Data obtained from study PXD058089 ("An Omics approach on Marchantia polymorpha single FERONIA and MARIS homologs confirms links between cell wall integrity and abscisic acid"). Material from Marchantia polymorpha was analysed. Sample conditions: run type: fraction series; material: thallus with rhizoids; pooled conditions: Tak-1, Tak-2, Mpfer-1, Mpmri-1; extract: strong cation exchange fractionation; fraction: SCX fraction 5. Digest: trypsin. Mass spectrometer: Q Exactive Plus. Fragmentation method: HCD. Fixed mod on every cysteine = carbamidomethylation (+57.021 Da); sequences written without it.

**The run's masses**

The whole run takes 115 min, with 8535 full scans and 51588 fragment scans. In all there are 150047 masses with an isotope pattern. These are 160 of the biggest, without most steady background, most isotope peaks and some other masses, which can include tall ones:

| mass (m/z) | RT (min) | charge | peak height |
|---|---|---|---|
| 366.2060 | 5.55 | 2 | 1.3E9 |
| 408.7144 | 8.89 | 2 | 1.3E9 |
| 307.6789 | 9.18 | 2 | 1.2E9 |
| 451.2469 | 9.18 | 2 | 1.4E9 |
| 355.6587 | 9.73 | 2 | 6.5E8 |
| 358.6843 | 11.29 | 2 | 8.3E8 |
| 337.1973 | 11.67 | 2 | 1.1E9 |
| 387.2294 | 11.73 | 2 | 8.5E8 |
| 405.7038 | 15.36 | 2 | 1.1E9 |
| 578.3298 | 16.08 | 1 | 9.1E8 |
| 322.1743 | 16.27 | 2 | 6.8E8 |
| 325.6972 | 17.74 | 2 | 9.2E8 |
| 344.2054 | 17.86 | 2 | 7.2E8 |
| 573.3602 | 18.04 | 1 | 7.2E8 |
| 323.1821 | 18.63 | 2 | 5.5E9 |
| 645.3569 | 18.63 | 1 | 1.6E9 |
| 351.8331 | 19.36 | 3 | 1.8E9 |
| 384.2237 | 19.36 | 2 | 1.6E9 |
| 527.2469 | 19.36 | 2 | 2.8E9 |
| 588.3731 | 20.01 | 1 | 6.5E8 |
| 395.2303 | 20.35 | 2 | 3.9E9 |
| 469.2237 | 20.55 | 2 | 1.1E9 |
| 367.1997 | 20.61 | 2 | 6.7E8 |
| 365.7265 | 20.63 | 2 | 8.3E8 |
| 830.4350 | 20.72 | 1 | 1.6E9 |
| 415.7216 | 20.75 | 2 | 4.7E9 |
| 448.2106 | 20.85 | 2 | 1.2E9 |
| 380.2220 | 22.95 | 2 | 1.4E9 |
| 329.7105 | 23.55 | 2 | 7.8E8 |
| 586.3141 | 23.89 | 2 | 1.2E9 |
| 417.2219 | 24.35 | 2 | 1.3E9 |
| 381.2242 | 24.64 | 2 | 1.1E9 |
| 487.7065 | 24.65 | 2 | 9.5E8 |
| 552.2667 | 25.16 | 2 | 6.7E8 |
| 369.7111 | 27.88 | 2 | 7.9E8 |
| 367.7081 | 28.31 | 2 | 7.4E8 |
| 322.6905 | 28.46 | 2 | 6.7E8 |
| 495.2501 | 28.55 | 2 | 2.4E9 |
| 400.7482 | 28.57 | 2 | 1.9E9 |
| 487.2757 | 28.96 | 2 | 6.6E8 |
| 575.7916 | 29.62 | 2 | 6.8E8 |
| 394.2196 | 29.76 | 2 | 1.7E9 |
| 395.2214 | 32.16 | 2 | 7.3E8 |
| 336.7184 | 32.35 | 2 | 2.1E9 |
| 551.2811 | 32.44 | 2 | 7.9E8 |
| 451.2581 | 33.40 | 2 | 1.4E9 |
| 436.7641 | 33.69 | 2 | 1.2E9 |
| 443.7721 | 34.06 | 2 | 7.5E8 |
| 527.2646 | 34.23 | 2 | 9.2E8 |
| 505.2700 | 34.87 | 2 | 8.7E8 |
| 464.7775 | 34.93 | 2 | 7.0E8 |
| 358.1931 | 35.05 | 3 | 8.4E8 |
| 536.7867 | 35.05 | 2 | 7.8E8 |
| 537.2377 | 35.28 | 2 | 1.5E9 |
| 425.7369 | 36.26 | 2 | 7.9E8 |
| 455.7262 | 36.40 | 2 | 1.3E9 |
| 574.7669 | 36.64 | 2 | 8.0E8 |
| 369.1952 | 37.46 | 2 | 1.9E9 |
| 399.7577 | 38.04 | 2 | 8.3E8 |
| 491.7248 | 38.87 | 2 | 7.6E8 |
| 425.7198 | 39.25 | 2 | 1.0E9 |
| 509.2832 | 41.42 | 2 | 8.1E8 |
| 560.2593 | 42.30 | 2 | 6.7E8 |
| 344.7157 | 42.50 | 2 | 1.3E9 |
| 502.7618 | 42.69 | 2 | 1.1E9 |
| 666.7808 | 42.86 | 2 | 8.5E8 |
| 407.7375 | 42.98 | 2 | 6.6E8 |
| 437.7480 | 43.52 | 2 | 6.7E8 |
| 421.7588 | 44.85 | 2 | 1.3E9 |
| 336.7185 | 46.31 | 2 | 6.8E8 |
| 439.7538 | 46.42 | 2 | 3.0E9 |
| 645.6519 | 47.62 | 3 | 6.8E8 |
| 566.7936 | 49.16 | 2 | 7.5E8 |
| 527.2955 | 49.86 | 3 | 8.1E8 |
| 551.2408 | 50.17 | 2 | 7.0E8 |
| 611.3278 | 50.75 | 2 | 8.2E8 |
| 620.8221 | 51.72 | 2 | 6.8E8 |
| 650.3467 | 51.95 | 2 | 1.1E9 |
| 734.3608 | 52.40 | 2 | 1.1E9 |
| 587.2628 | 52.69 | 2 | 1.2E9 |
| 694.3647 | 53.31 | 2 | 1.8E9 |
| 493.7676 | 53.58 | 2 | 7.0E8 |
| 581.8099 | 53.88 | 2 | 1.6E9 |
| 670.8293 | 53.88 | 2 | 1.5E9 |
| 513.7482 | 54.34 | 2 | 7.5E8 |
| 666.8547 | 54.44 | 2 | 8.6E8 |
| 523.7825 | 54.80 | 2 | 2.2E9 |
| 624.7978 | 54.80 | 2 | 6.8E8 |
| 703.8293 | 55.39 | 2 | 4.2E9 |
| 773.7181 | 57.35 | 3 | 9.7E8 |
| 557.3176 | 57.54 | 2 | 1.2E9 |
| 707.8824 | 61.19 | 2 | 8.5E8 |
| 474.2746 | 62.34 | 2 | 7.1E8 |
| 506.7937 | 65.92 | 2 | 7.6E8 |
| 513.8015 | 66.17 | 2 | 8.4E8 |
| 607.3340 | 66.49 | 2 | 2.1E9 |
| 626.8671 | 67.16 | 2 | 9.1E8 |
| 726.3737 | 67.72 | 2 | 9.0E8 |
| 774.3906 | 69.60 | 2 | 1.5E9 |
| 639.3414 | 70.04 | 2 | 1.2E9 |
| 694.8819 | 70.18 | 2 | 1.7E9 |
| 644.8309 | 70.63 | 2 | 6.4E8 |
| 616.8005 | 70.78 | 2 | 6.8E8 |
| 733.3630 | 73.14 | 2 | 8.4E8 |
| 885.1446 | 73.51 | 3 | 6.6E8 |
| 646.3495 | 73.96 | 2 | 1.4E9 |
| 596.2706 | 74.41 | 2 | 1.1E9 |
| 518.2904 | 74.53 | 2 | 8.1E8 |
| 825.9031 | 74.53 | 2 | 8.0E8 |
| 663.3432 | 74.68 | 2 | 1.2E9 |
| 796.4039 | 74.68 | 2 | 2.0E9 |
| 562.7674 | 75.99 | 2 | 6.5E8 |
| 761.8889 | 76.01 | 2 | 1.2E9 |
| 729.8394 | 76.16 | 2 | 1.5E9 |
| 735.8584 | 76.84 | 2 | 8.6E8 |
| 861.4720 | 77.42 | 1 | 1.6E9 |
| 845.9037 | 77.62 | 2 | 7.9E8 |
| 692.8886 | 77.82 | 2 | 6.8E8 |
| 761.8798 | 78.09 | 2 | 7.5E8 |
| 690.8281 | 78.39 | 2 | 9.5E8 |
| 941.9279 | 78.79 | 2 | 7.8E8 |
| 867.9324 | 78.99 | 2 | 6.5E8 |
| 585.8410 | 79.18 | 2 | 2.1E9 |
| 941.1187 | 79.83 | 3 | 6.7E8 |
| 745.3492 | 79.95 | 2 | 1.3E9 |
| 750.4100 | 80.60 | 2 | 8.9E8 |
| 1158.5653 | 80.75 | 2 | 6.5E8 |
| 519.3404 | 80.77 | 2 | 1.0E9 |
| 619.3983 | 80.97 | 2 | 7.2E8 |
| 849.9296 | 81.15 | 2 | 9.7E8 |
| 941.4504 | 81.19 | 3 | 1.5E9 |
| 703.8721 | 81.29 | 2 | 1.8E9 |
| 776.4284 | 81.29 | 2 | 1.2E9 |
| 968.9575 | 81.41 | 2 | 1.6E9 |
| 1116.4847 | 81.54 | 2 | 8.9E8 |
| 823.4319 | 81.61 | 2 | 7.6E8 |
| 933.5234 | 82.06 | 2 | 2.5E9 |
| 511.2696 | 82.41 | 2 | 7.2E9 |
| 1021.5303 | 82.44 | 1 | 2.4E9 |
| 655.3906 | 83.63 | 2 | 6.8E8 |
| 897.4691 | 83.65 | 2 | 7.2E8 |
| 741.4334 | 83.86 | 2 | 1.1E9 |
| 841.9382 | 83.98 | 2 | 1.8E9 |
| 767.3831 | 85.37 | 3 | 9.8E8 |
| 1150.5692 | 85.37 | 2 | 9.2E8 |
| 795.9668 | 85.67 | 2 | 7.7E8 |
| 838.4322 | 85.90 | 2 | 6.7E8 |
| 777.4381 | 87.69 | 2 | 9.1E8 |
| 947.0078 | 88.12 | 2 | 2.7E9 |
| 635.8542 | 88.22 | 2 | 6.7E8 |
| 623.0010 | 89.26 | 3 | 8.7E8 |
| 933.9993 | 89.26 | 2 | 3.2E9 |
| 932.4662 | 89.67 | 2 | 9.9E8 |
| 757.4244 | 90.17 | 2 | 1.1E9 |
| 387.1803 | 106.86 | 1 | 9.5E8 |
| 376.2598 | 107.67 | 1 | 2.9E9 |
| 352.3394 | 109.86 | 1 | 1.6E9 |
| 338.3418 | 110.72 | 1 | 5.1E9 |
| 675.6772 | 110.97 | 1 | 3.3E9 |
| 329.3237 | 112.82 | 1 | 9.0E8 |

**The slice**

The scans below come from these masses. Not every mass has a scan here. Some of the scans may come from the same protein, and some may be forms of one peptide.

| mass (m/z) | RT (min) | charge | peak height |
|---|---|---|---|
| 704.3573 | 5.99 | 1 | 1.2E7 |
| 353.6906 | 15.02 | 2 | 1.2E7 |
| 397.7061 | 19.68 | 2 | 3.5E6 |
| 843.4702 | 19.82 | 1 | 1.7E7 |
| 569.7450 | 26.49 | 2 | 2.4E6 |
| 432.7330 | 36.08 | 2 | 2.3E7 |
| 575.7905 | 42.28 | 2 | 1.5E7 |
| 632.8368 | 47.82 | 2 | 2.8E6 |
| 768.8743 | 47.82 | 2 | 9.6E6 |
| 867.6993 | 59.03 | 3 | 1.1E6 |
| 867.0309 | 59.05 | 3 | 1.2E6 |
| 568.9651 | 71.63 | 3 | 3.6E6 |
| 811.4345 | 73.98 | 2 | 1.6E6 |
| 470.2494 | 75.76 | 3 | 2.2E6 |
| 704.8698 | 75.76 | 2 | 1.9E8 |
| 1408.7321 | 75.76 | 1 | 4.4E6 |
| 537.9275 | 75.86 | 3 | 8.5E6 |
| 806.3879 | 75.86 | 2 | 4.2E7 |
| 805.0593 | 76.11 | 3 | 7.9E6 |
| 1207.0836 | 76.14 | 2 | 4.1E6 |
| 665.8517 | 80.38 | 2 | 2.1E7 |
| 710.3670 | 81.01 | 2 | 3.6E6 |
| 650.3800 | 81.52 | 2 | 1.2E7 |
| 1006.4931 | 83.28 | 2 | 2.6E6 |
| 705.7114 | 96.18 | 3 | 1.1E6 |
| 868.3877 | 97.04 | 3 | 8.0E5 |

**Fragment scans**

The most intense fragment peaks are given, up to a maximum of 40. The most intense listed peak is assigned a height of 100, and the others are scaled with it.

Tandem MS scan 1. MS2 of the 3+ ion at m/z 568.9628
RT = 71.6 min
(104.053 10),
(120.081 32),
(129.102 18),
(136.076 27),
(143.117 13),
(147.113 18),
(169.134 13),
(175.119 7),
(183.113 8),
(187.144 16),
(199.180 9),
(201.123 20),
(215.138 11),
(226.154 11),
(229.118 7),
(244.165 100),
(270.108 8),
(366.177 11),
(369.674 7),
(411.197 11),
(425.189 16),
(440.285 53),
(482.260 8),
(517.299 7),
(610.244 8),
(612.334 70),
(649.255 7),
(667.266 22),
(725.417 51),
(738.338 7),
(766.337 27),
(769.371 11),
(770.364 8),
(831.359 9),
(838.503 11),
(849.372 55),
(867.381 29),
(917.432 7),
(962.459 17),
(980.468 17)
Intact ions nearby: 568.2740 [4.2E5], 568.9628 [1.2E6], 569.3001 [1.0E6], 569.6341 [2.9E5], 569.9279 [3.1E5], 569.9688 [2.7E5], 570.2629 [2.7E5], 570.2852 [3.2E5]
Assigned peaks: 147.113 (y1 +K); 244.165 (y2 +P); 440.285 (y4 +PV); 612.334 (y6 +GD); 725.417 (y7 +L); 838.503 (y8 +L); 229.118 (b2 +EV); 366.177 (b3 +H); 610.244 (b5 +ED); 667.266 (b6 +G); 766.337 (b7 +V); 867.381 (b8 +T); 980.468 (b9 +L); 129.102 (y1-H2O); 226.154 (y2-H2O); 649.255 (b6-H2O); 849.372 (b8-H2O); 425.189 (b8-H2O(2+)); 962.459 (b9-H2O); 201.123 (a2); 738.338 (a7); 187.144 (int TL-CO); 215.138 (int TL); 270.108 (int GDP)
Call: EVHEDGVTLLGDPVPK [confident]
Protein: Cytochrome P450 (AXG93_793s1060, A0A176W385)

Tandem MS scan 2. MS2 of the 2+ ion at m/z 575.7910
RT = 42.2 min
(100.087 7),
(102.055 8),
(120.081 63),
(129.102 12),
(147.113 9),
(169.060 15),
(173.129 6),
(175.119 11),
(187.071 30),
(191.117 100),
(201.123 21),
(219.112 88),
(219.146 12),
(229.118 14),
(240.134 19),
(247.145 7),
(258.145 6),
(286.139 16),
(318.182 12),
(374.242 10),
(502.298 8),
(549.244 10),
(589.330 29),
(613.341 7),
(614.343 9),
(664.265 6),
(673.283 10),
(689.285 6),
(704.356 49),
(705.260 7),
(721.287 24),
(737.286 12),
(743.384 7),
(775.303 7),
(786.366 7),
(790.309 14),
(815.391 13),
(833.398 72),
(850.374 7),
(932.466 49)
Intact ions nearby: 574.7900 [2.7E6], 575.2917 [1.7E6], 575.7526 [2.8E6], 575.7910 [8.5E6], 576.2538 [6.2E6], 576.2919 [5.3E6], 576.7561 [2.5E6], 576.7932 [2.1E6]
Assigned peaks: 147.113 (y1 +K); 374.242 (y3 +NI); 502.298 (y5 +GA); 589.330 (y6 +S); 704.356 (y7 +D); 833.398 (y8 +E); 932.466 (y9 +V); 219.112 (b2 +AF); 318.182 (b3 +V); 129.102 (y1-H2O); 815.391 (y8-H2O); 191.117 (a2); 201.123 (int VE-CO); 229.118 (int VE); 247.145 (int FV); 102.055 (immonium E); 120.081 (immonium F)
Call: AFVEDSGANIK [confident]
Protein: K Homology domain-containing protein (Mp_6g08740, A0AAF6BQ01)

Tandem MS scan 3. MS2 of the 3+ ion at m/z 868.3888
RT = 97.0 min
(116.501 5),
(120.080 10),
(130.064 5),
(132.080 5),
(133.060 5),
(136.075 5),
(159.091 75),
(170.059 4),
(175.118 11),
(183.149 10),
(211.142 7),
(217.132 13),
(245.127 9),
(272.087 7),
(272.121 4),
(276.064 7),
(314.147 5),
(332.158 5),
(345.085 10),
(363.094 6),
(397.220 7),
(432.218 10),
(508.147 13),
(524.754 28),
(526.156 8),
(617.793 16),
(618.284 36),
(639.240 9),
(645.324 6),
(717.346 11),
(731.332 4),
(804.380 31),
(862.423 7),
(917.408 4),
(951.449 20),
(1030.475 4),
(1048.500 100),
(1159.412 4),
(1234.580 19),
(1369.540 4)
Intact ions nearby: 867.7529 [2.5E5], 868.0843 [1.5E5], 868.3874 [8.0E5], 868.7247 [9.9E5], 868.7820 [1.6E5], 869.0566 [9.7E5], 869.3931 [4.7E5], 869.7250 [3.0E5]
Assigned peaks: 175.118 (y1 +R); 432.218 (y4 +GAE); 618.284 (y6 +GE); 717.346 (y7 +V); 804.380 (y8 +S); 951.449 (y9 +F); 1048.500 (y10 +P); 524.754 (y10(2+)); 1234.580 (y11 +W); 617.793 (y11(2+)); 276.064 (b2 +DC); 363.094 (b3 +S); 526.156 (b4 +Y); 639.240 (b5 +I); 345.085 (b3-H2O); 508.147 (b4-H2O); 183.149 (int PI-CO); 211.142 (int PI); 217.132 (int PF-CO); 245.127 (int PF); 314.147 (int PFS-H2O); 332.158 (int PFS); 397.220 (int PIW); 120.080 (immonium F); 136.075 (immonium Y); 159.091 (immonium W)
Call: DCSYIFNGSDPIWPFSVGEGAER [confident]
Protein: MICOS complex subunit MIC10 (Mp_6g05840, A0AAF6BNZ3)

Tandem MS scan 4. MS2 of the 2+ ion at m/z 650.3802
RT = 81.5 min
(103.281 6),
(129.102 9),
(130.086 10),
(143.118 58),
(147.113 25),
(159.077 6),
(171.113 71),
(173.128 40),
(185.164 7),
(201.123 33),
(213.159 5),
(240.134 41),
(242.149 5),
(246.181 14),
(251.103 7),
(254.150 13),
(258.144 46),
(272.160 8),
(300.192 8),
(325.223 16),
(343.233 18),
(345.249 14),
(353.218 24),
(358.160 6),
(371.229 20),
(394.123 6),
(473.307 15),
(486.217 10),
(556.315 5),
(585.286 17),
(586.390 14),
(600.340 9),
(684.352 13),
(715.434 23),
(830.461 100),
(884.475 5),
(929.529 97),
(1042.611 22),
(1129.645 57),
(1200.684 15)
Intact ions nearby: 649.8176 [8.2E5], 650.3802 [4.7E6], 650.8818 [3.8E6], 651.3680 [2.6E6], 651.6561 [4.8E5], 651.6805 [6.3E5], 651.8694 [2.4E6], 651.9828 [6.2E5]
Assigned peaks: 147.113 (y1 +K); 246.181 (y2 +V); 345.249 (y3 +V); 473.307 (y4 +Q); 586.390 (y5 +L); 715.434 (y6 +E); 830.461 (y7 +D); 929.529 (y8 +V); 1042.611 (y9 +L); 1129.645 (y10 +S); 1200.684 (y11 +A); 171.113 (b2 +VA); 258.144 (b3 +S); 371.229 (b4 +L); 129.102 (y1-H2O); 130.086 (y1-NH3); 556.315 (y10-H2O(2+)); 240.134 (b3-H2O); 353.218 (b4-H2O); 143.118 (a2); 343.233 (a4); 159.077 (int AS); 173.128 (int SL-CO); 185.164 (int LV-CO); 201.123 (int SL); 213.159 (int LV); 242.149 (int LQ); 254.150 (int ASL-H2O); 272.160 (int ASL); 300.192 (int SLV); 358.160 (int DEL); 486.217 (int DELQ)
Call: VASLVDELQVVK [confident]
Protein: Protein kinase domain-containing protein (AXG93_3310s1170, A0A176W0X2)

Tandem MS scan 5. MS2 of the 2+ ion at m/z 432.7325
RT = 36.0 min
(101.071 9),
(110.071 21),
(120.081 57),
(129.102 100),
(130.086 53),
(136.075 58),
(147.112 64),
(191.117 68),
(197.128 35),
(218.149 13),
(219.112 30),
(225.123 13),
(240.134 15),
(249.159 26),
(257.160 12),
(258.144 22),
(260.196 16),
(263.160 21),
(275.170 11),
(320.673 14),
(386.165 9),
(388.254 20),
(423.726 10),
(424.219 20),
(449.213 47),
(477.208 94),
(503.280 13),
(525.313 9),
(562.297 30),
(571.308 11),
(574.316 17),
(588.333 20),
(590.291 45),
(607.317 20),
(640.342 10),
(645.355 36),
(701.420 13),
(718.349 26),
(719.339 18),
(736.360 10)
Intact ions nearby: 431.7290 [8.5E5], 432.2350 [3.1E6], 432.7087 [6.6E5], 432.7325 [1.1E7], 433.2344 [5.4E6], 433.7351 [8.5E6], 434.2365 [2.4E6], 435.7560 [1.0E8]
Assigned peaks: 147.112 (y1 +K); 275.170 (y2 +Q); 388.254 (y3 +L); 525.313 (y4 +H); 263.160 (y4(2+)); 640.342 (y5 +D); 320.673 (y5(2+)); 225.123 (b2 +[Gln->pyro-Glu]-QL); 477.208 (b4 +DH); 590.291 (b5 +L); 718.349 (b6 +Q); 129.102 (y1-H2O); 130.086 (y1-NH3); 257.160 (y2-H2O); 258.144 (y2-NH3); 197.128 (a2); 449.213 (a4); 562.297 (a5); 423.726 (parent-H2O(2+)); 424.219 (parent-NH3(2+)); 101.071 (immonium Q); 110.071 (immonium H)
Call: [Gln->pyro-Glu]-QLDHLQK [confident]
Protein: Small ribosomal subunit protein uS2c (rps2, P06354)

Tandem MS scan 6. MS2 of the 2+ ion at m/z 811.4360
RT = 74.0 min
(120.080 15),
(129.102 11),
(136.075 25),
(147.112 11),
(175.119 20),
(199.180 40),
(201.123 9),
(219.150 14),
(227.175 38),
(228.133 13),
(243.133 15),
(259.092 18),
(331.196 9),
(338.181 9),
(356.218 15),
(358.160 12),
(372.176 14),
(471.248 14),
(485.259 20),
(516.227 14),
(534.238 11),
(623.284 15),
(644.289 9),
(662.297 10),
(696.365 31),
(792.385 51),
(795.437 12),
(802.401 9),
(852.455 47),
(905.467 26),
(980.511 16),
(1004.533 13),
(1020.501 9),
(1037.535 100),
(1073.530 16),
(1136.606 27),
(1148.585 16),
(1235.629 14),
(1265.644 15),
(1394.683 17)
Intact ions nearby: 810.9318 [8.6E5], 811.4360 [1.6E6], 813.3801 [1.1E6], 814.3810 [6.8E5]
Assigned peaks: 175.119 (y1 +R); 338.181 (y2 +Y); 696.365 (y6); 795.437 (y7 +V); 852.455 (y8 +G); 980.511 (y9 +Q); 1037.535 (y10 +G); 1136.606 (y11 +V); 1265.644 (y12 +E); 1394.683 (y13 +E); 227.175 (b2 +IL); 356.218 (b3 +E); 485.259 (b4 +E); 1020.501 (y10-NH3); 199.180 (a2); 201.123 (int TV); 243.133 (int LE); 259.092 (int EE); 358.160 (int EEV); 372.176 (int LEE); 136.075 (immonium Y)
Call: ILEEVGQGVSATVYR picked at isotope +1 [confident]
Protein: Protein kinase domain-containing protein (AXG93_3310s1170, A0A176W0X2)

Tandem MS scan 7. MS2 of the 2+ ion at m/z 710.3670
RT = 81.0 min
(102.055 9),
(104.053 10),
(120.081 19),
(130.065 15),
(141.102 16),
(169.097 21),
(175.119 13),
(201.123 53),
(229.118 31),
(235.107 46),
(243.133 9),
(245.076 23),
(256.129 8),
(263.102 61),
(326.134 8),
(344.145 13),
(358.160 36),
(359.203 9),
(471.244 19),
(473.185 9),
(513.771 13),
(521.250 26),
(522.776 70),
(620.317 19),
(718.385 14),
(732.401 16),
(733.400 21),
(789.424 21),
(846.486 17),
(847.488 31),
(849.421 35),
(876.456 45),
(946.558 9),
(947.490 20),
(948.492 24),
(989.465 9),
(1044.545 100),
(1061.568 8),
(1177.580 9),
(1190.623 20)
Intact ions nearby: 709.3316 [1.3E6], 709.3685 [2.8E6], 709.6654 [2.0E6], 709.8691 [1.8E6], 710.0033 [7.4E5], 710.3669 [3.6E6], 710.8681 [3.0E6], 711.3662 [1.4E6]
Assigned peaks: 175.119 (y1 +R); 359.203 (y3 +SP); 732.401 (y6 +PLY); 789.424 (y7 +G); 876.456 (y8 +S); 947.490 (y9 +A); 1044.545 (y10 +P); 522.776 (y10(2+)); 263.102 (b2 +DF); 513.771 (y10-H2O(2+)); 235.107 (a2); 141.102 (int PA-CO); 169.097 (int PA); 256.129 (int PAS); 120.081 (immonium F); 948.492 (y9 M+1)
Call: DFLPASGPLYSPR [confident]
Protein: Protein kinase domain-containing protein (AXG93_3310s1170, A0A176W0X2)
Probably co-isolated: EVDEVLLVGGMTR, charge 2, m/z 709.37; its peaks: 229.118 (b2); 344.145 (b3); 473.185 (b4); 521.250 (y5); 620.317 (y6); 733.400 (y7); 846.486 (y8)

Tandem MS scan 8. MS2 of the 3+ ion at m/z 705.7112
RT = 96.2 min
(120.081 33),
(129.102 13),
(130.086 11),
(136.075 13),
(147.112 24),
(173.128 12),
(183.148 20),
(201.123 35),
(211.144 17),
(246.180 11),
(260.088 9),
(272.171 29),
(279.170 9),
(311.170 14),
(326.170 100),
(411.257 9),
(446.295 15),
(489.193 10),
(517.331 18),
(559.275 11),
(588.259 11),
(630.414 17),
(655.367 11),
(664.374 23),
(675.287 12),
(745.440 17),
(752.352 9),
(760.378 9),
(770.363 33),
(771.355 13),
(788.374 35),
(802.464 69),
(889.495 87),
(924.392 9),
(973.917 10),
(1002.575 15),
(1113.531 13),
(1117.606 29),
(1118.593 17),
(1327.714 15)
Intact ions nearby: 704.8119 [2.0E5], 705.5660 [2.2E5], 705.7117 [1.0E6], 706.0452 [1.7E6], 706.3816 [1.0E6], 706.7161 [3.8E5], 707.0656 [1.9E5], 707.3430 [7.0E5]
Assigned peaks: 147.112 (y1 +K); 246.180 (y2 +V); 446.295 (y4 +SL); 517.331 (y5 +A); 630.414 (y6 +I); 745.440 (y7 +D); 802.464 (y8 +G); 889.495 (y9 +S); 1002.575 (y10 +L); 1117.606 (y11 +D); 664.374 (y13(2+) +PL); 201.123 (b2 +VT); 588.259 (b6); 675.287 (b7 +S); 788.374 (b8 +L); 1113.531 (b11 +PLD); 129.102 (y1-H2O); 130.086 (y1-NH3); 655.367 (y13-H2O(2+)); 311.170 (b3-H2O); 770.363 (b8-H2O); 771.355 (b8-NH3); 173.128 (a2); 760.378 (a8); 183.148 (int LP-CO); 211.144 (int LP); 260.088 (int SGD); 326.170 (int PLD); 411.257 (int SLPL)
Call: VTQSGDSLPLDLSGDIASLVK [confident]
Protein: Cytochrome P450 (AXG93_793s1060, A0A176W385)

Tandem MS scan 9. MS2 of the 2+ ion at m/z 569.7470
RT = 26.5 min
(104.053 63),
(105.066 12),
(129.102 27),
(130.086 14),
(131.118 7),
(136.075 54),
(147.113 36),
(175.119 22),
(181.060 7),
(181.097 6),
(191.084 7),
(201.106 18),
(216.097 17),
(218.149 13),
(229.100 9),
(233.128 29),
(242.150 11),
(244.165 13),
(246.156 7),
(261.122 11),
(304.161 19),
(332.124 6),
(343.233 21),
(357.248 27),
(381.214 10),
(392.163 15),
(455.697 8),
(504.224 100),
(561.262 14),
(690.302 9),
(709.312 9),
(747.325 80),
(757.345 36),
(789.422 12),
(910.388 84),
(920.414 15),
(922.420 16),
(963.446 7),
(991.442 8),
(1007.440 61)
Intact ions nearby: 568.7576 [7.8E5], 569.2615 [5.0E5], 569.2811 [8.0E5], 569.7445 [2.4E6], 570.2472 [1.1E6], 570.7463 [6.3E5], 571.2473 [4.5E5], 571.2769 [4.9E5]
Assigned peaks: 175.119 (y1 +R); 304.161 (y2 +E); 561.262 (y4 +QE); 690.302 (y5 +E); 747.325 (y6 +G); 910.388 (y7 +Y); 455.697 (y7(2+)); 1007.440 (y8 +P); 504.224 (y8(2+)); 229.100 (b2 +MP); 392.163 (b3 +Y); 201.106 (a2); 233.128 (int PY-CO); 261.122 (int PY); 104.053 (immonium M); 136.075 (immonium Y)
Call: MPYGEQEER [confident]
Protein: Protein kinase domain-containing protein (AXG93_3310s1170, A0A176W0X2)

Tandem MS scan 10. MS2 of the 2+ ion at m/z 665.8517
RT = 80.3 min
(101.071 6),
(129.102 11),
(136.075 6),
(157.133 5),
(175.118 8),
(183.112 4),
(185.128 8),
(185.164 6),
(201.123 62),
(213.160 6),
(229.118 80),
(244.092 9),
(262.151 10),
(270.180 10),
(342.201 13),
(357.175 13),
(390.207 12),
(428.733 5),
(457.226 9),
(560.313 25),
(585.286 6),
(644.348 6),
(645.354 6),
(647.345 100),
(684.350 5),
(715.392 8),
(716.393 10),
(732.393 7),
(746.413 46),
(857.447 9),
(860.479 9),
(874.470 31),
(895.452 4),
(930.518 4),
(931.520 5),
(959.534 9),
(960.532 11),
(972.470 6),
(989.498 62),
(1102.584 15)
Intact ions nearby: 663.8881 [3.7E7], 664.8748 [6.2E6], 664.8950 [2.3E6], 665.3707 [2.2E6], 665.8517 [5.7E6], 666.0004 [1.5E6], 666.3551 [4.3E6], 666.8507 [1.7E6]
Assigned peaks: 175.118 (y1 +R); 262.151 (y2 +S); 390.207 (y3 +Q); 560.313 (y5 +GL); 647.345 (y6 +S); 746.413 (y7 +V); 874.470 (y8 +Q); 989.498 (y9 +D); 1102.584 (y10 +L); 229.118 (b2 +DL); 342.201 (b3 +L); 457.226 (b4 +D); 585.286 (b5 +Q); 684.350 (b6 +V); 857.447 (y8-NH3); 428.733 (y8-H2O(2+)); 972.470 (y9-NH3); 201.123 (a2); 244.092 (int DQ); 357.175 (int LDQ); 101.071 (immonium Q)
Call: DLLDQVSGLQSR [confident]
Protein: Protein kinase domain-containing protein (AXG93_3310s1170, A0A176W0X2)

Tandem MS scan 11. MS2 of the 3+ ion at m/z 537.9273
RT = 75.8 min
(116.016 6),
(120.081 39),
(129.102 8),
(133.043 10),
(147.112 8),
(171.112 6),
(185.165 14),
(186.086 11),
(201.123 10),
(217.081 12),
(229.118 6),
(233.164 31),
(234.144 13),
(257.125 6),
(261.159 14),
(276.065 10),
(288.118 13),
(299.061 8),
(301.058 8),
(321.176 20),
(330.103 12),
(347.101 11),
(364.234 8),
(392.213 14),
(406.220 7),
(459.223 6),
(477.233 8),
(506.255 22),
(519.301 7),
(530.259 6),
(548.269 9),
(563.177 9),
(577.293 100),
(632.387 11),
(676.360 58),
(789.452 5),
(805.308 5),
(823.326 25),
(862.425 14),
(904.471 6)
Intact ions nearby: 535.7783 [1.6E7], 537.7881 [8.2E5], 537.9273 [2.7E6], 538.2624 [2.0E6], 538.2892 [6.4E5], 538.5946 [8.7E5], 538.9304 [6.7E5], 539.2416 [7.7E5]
Assigned peaks: 147.112 (y1 +K); 234.144 (y2 +S); 321.176 (y3 +S); 392.213 (y4 +A); 506.255 (y5 +N); 577.293 (y6 +A); 676.360 (y7 +V); 904.471 (y9 +DL); 261.159 (b2 +FL); 477.233 (b4 +SE); 548.269 (b5 +A); 823.326 (b7 +CD); 129.102 (y1-H2O); 459.223 (b4-H2O); 530.259 (b5-H2O); 805.308 (b7-H2O); 233.164 (a2); 171.112 (int VA); 186.086 (int AN); 201.123 (int LS); 217.081 (int SE); 229.118 (int DL); 257.125 (int ANA); 276.065 (int CD); 288.118 (int SEA); 347.101 (int ACD); 120.081 (immonium F); 133.043 (immonium C(cam))
Call: FLSEACDLVANASSK [confident]
Protein: Small ribosomal subunit protein uS2c (rps2, P06354)

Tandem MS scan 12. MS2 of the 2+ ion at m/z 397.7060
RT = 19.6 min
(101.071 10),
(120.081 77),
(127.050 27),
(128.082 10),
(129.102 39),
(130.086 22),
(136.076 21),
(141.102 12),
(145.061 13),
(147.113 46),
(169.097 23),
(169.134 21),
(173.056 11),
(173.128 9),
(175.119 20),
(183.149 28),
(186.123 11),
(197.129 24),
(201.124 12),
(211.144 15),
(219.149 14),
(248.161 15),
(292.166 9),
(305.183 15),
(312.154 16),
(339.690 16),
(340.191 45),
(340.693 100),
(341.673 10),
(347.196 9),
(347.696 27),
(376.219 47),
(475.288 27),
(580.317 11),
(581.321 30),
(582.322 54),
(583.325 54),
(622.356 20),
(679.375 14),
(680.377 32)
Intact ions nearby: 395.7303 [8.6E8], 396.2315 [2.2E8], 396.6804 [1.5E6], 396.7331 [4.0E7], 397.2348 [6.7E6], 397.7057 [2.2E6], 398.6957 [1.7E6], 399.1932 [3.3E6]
Assigned peaks: 147.113 (y1 +K); 248.161 (y2 +T); 305.183 (y3 +G); 376.219 (y4 +A); 475.288 (y5 +V); 622.356 (y6 +F); 173.056 (b2 +GD); 129.102 (y1-H2O); 130.086 (y1-NH3); 145.061 (a2); 120.081 (immonium F)
Call: GDFVAGTK [confident]
Protein: K Homology domain-containing protein (Mp_6g08740, A0AAF6BQ01)

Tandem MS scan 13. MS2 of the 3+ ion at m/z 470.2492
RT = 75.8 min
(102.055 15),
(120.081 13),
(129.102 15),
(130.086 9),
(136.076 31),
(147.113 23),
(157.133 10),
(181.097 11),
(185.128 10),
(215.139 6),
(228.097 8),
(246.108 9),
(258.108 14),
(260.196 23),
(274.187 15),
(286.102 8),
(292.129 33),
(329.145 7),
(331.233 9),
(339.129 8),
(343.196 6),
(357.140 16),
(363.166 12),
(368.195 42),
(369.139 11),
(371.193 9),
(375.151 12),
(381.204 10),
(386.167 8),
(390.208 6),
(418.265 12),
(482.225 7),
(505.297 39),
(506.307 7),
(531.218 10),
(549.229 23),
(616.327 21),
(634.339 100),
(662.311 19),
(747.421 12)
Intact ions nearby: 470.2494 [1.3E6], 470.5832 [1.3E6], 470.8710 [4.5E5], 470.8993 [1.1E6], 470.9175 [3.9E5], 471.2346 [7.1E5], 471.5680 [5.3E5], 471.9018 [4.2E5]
Assigned peaks: 147.113 (y1 +K); 260.196 (y2 +L); 331.233 (y3 +A); 418.265 (y4 +S); 505.297 (y5 +S); 634.339 (y6 +E); 747.421 (y7 +I); 292.129 (b2 +YQ); 363.166 (b3 +A); 549.229 (b5 +AD); 662.311 (b6 +L); 129.102 (y1-H2O); 130.086 (y1-NH3); 616.327 (y6-H2O); 531.218 (b5-H2O); 157.133 (int AL-CO); 185.128 (int AL); 228.097 (int SSA-H2O); 246.108 (int SSA); 258.108 (int AAD); 371.193 (int AADL); 375.151 (int ESSA); 386.167 (int QAAD); 102.055 (immonium E); 136.076 (immonium Y)
Call: YQAADLIESSALK [confident]
Protein: Small ribosomal subunit protein uS2c (rps2, P06354)

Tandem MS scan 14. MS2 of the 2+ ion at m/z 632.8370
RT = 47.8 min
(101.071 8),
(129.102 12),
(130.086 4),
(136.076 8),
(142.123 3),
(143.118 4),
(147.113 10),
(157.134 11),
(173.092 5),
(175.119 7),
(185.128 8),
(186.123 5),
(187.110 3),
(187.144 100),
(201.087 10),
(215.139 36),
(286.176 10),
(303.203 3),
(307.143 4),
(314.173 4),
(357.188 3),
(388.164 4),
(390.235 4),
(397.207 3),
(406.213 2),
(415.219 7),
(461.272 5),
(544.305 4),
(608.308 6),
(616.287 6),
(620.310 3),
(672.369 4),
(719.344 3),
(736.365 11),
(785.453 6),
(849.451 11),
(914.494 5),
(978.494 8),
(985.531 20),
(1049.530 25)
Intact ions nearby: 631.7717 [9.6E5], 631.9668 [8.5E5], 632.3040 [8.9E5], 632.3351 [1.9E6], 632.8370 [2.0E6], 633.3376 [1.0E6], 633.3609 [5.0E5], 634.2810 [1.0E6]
Assigned peaks: 147.113 (y1 +K); 303.203 (y3 +GV); 390.235 (y4 +S); 461.272 (y5 +A); 608.308 (y6 +M[Oxidation]); 736.365 (y7 +Q); 849.451 (y8 +I); 978.494 (y9 +E); 1049.530 (y10 +A); 215.139 (b2 +TI); 286.176 (b3 +A); 415.219 (b4 +E); 129.102 (y1-H2O); 130.086 (y1-NH3); 544.305 (y6-CH4SO); 672.369 (y7-CH4SO); 719.344 (y7-NH3); 785.453 (y8-CH4SO); 914.494 (y9-CH4SO); 985.531 (y10-CH4SO); 397.207 (b4-H2O); 187.144 (a2); 157.134 (int IA-CO); 173.092 (int AE-CO); 185.128 (int IA); 201.087 (int AE); 314.173 (int IAE); 101.071 (immonium Q)
Call: TIAEIQM[Oxidation]ASGVK picked at isotope +1 [confident]
Protein: K Homology domain-containing protein (Mp_6g08740, A0AAF6BQ01)

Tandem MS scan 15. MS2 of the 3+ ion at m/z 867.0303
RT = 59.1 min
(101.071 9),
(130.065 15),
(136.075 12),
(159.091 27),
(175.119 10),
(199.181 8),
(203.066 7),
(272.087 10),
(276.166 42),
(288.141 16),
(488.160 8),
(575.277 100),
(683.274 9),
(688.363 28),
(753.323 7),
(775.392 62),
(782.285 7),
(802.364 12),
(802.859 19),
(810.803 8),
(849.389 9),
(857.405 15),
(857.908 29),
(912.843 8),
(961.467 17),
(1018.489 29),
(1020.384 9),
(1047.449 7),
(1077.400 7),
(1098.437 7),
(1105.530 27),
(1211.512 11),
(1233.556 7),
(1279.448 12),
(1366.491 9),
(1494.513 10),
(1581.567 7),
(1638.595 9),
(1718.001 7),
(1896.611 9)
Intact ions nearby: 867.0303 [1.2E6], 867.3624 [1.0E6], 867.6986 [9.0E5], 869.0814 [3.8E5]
Assigned peaks: 175.119 (y1 +R); 276.166 (y2 +T); 575.277 (y5 +PSD); 288.141 (y5(2+)); 688.363 (y6 +L); 775.392 (y7 +S); 961.467 (y8 +W); 1018.489 (y9 +G); 1105.530 (y10 +S); 1047.449 (y20(2+)); 203.066 (b2 +DS); 1020.384 (b10); 1077.400 (b11 +G); 1279.448 (b13 +SD); 1366.491 (b14 +S); 1581.567 (b16 +QS); 1638.595 (b17 +G); 912.843 (b18(2+) +W); 753.323 (y14-NH3(2+)); 272.087 (b3-H2O); 488.160 (b5-H2O); 782.285 (b16-H2O(2+)); 810.803 (b17-H2O(2+)); 101.071 (immonium Q); 159.091 (immonium W)
Call: DSSSEDGRDAGSDSQSGWSLPSDTR [confident]
Protein: Protein kinase domain-containing protein (AXG93_3310s1170, A0A176W0X2)

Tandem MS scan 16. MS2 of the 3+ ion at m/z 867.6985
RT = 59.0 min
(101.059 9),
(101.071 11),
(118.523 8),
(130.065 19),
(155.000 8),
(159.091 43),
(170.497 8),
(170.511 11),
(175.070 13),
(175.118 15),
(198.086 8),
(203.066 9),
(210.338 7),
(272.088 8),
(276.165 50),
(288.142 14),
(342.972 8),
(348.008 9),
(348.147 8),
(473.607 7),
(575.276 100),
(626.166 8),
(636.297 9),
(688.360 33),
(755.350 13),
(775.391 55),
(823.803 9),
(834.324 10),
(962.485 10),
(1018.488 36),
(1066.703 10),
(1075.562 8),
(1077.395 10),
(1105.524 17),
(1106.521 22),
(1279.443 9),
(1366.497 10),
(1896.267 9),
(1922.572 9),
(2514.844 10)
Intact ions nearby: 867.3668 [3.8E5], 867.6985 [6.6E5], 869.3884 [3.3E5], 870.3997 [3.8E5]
Assigned peaks: 175.118 (y1 +R); 276.165 (y2 +T); 575.276 (y5 +PSD); 288.142 (y5(2+)); 688.360 (y6 +L); 775.391 (y7 +S); 1018.488 (y9 +GW); 1105.524 (y10 +S); 203.066 (b2 +DS); 834.324 (b8); 1077.395 (b11 +DAG); 1279.443 (b13 +SD); 1366.497 (b14 +S); 272.088 (b3-H2O); 175.070 (a2); 101.071 (immonium Q); 159.091 (immonium W); 1106.521 (y10 M+1)
Call: DSSSEDGRDAGSDSQSGWSLPSDTR picked at isotope +2 [confident]
Protein: Protein kinase domain-containing protein (AXG93_3310s1170, A0A176W0X2)

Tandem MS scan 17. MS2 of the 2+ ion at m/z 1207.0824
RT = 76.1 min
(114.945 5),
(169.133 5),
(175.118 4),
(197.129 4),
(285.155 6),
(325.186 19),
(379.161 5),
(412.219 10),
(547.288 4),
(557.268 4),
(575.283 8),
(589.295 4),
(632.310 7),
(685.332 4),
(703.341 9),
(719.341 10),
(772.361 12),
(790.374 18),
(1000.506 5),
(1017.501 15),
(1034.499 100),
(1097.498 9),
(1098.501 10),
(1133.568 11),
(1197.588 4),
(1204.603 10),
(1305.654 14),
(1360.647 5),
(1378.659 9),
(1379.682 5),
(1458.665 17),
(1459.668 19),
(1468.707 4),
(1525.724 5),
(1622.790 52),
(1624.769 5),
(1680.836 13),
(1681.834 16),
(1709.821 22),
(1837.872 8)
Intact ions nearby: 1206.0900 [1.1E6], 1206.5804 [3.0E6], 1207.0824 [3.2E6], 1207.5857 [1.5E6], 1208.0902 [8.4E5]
Assigned peaks: 175.118 (y1 +R); 632.310 (y7); 719.341 (y8 +S); 1034.499 (y11 +PFA); 1133.568 (y12 +V); 1204.603 (y13 +A); 1305.654 (y14 +T); 1468.707 (y15 +Y); 1525.724 (y16 +G); 1709.821 (y18 +SP); 1017.501 (y21(2+) +PVQ); 379.161 (b4); 575.283 (b6 +PV); 703.341 (b7 +Q); 790.374 (b8 +S); 1378.659 (b14); 1622.790 (b16 +PF); 1837.872 (b19 +ASG); 557.268 (b6-H2O); 685.332 (b7-H2O); 772.361 (b8-H2O); 1360.647 (b14-H2O); 547.288 (a6); 1197.588 (parent-H2O(2+)); 169.133 (int PV-CO); 197.129 (int PV); 325.186 (int PVQ); 412.219 (int SPVQ); 589.295 (int PGYTAV)
Call: YAGSPVQSPGYTAVPFASGGSANAR picked at isotope +1 [confident]
Protein: K Homology domain-containing protein (Mp_6g08740, A0AAF6BQ01)

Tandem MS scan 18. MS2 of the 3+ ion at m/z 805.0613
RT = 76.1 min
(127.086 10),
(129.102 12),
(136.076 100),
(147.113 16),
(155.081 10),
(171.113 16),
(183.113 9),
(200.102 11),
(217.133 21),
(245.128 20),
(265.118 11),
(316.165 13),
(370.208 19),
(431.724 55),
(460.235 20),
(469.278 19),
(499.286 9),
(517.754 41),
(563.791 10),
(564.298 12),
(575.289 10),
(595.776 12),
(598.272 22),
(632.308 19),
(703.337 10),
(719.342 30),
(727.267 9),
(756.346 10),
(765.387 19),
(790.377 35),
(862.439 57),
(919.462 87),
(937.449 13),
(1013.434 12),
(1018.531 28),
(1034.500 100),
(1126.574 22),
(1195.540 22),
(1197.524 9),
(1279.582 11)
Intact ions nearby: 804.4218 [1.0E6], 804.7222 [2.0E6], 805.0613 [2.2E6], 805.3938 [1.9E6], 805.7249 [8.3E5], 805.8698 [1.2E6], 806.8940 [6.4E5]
Assigned peaks: 632.308 (y7); 719.342 (y8 +S); 937.449 (y10 +FA); 1034.500 (y11 +P); 517.754 (y11(2+)); 919.462 (y19(2+)); 575.289 (b6); 703.337 (b7 +Q); 790.377 (b8 +S); 1279.582 (b13); 127.086 (int PG-CO); 155.081 (int PG); 171.113 (int AV); 217.133 (int PF-CO); 245.128 (int PF); 265.118 (int YT); 316.165 (int PFA); 136.076 (immonium Y)
Call: YAGSPVQSPGYTAVPFASGGSANAR picked at isotope +1 [fairly confident]
Protein: K Homology domain-containing protein (Mp_6g08740, A0AAF6BQ01)

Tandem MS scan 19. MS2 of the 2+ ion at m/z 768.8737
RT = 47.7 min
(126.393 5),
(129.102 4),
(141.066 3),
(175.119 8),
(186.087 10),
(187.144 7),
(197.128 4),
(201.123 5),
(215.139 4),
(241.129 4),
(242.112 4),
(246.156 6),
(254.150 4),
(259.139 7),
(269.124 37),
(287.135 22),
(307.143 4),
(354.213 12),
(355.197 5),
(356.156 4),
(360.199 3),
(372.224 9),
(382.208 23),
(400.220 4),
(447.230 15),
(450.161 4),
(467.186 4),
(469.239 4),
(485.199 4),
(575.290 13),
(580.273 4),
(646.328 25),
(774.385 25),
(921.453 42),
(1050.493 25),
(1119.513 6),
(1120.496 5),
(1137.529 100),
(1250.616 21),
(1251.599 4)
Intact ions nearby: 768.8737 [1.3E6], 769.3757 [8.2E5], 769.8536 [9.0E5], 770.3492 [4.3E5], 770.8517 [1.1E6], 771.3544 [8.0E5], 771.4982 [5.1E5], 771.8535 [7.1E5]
Assigned peaks: 175.119 (y1 +R); 246.156 (y2 +A); 360.199 (y3 +N); 447.230 (y4 +S); 575.290 (y5 +Q); 646.328 (y6 +A); 774.385 (y7 +Q); 921.453 (y8 +F); 1050.493 (y9 +E); 1137.529 (y10 +S); 1250.616 (y11 +I); 186.087 (b3 +GGA); 287.135 (b4 +T); 400.220 (b5 +I); 1119.513 (y10-H2O); 1120.496 (y10-NH3); 269.124 (b4-H2O); 382.208 (b5-H2O); 469.239 (b6-H2O); 259.139 (a4); 372.224 (a5); 187.144 (int TI-CO); 197.128 (int TI-H2O); 201.123 (int IS); 215.139 (int TI)
Call: GGATISEFQAQSNAR [confident]
Protein: K Homology domain-containing protein (Mp_6g08740, A0AAF6BQ01)

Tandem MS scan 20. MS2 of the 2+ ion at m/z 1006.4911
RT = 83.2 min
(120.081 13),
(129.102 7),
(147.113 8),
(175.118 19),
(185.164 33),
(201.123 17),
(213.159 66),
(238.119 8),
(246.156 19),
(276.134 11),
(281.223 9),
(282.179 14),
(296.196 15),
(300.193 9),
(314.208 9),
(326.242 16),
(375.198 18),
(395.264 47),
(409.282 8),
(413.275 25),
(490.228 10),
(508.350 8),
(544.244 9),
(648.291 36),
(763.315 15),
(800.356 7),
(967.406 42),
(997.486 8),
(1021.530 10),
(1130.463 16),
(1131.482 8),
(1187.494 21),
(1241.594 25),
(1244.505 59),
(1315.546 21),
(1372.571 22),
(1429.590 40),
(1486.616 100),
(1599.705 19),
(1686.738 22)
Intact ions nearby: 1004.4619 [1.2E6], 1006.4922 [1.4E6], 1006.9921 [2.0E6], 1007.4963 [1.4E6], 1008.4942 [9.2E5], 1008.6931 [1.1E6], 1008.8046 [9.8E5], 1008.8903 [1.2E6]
Assigned peaks: 175.118 (y1 +R); 246.156 (y2 +A); 375.198 (y3 +E); 490.228 (y4 +D); 648.291 (y6 +SA); 763.315 (y7 +D); 967.406 (y9 +GF); 1130.463 (y10 +Y); 1187.494 (y11 +G); 1244.505 (y12 +G); 1315.546 (y13 +A); 1372.571 (y14 +G); 1429.590 (y15 +G); 1486.616 (y16 +G); 1599.705 (y17 +L); 800.356 (y17(2+)); 1686.738 (y18 +S); 213.159 (b2 +VL); 326.242 (b3 +L); 413.275 (b4 +S); 395.264 (b4-H2O); 508.350 (b5-H2O); 185.164 (a2); 997.486 (parent-H2O(2+)); 201.123 (int LS); 296.196 (int LLS-H2O); 314.208 (int LLS); 120.081 (immonium F)
Call: VLLSLGGGAGGYGFDSADEAR [confident]
Protein: chitinase (AXG93_4009s1010, A0A176W3J8)

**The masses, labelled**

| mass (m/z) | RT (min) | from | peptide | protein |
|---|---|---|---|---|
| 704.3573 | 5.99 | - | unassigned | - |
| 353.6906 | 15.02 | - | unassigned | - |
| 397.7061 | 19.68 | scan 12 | GDFVAGTK | K Homology domain-containing protein (A0AAF6BQ01) |
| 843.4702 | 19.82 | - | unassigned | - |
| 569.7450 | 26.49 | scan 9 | MPYGEQEER | Protein kinase domain-containing protein (A0A176W0X2) |
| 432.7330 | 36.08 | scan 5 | [Gln->pyro-Glu]-QLDHLQK | rps2 |
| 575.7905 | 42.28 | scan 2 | AFVEDSGANIK | K Homology domain-containing protein (A0AAF6BQ01) |
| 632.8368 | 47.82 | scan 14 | TIAEIQM[Oxidation]ASGVK picked at isotope +1 | K Homology domain-containing protein (A0AAF6BQ01) |
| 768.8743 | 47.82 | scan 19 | GGATISEFQAQSNAR | K Homology domain-containing protein (A0AAF6BQ01) |
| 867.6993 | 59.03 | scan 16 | DSSSEDGRDAGSDSQSGWSLPSDTR picked at isotope +2 | Protein kinase domain-containing protein (A0A176W0X2) |
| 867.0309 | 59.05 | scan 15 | DSSSEDGRDAGSDSQSGWSLPSDTR | Protein kinase domain-containing protein (A0A176W0X2) |
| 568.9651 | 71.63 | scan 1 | EVHEDGVTLLGDPVPK | Cytochrome P450 (A0A176W385) |
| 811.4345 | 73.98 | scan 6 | ILEEVGQGVSATVYR picked at isotope +1 | Protein kinase domain-containing protein (A0A176W0X2) |
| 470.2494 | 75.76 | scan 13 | YQAADLIESSALK | rps2 |
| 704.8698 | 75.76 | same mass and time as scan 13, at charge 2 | YQAADLIESSALK | rps2 |
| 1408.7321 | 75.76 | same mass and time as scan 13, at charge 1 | YQAADLIESSALK | rps2 |
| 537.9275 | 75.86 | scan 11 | FLSEACDLVANASSK | rps2 |
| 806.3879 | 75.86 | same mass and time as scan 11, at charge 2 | FLSEACDLVANASSK | rps2 |
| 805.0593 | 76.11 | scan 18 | YAGSPVQSPGYTAVPFASGGSANAR picked at isotope +1 | K Homology domain-containing protein (A0AAF6BQ01) |
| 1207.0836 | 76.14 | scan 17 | YAGSPVQSPGYTAVPFASGGSANAR picked at isotope +1 | K Homology domain-containing protein (A0AAF6BQ01) |
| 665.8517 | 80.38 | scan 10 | DLLDQVSGLQSR | Protein kinase domain-containing protein (A0A176W0X2) |
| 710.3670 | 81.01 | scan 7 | DFLPASGPLYSPR | Protein kinase domain-containing protein (A0A176W0X2) |
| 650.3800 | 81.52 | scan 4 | VASLVDELQVVK | Protein kinase domain-containing protein (A0A176W0X2) |
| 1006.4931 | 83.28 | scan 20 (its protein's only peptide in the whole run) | VLLSLGGGAGGYGFDSADEAR | chitinase (A0A176W3J8) (rests on one peptide) |
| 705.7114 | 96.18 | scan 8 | VTQSGDSLPLDLSGDIASLVK | Cytochrome P450 (A0A176W385) |
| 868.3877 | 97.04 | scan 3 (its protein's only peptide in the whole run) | DCSYIFNGSDPIWPFSVGEGAER | MICOS complex subunit MIC10 (A0AAF6BNZ3) (rests on one peptide) |

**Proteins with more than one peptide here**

- Scans 1 and 8: 2 peptides of Cytochrome P450 (AXG93_793s1060, A0A176W385). These scans cover residues 206-226 and 420-435 of its 544 residues.
- Scans 2, 12, 14, 17, 18 and 19: 5 peptides of K Homology domain-containing protein (Mp_6g08740, A0AAF6BQ01). These scans cover residues 69-83, 160-170, 237-261, 311-322 and 329-336 of its 370 residues.
- Scans 4, 6, 7, 9, 10, 15 and 16: 6 peptides of Protein kinase domain-containing protein (AXG93_3310s1170, A0A176W0X2). These scans cover residues 27-41, 326-334, 384-421 and 740-763 of its 795 residues.
- Scans 5, 11 and 13: 3 peptides of Small ribosomal subunit protein uS2c (rps2, P06354). These scans cover residues 53-67, 78-90 and 144-150 of its 235 residues.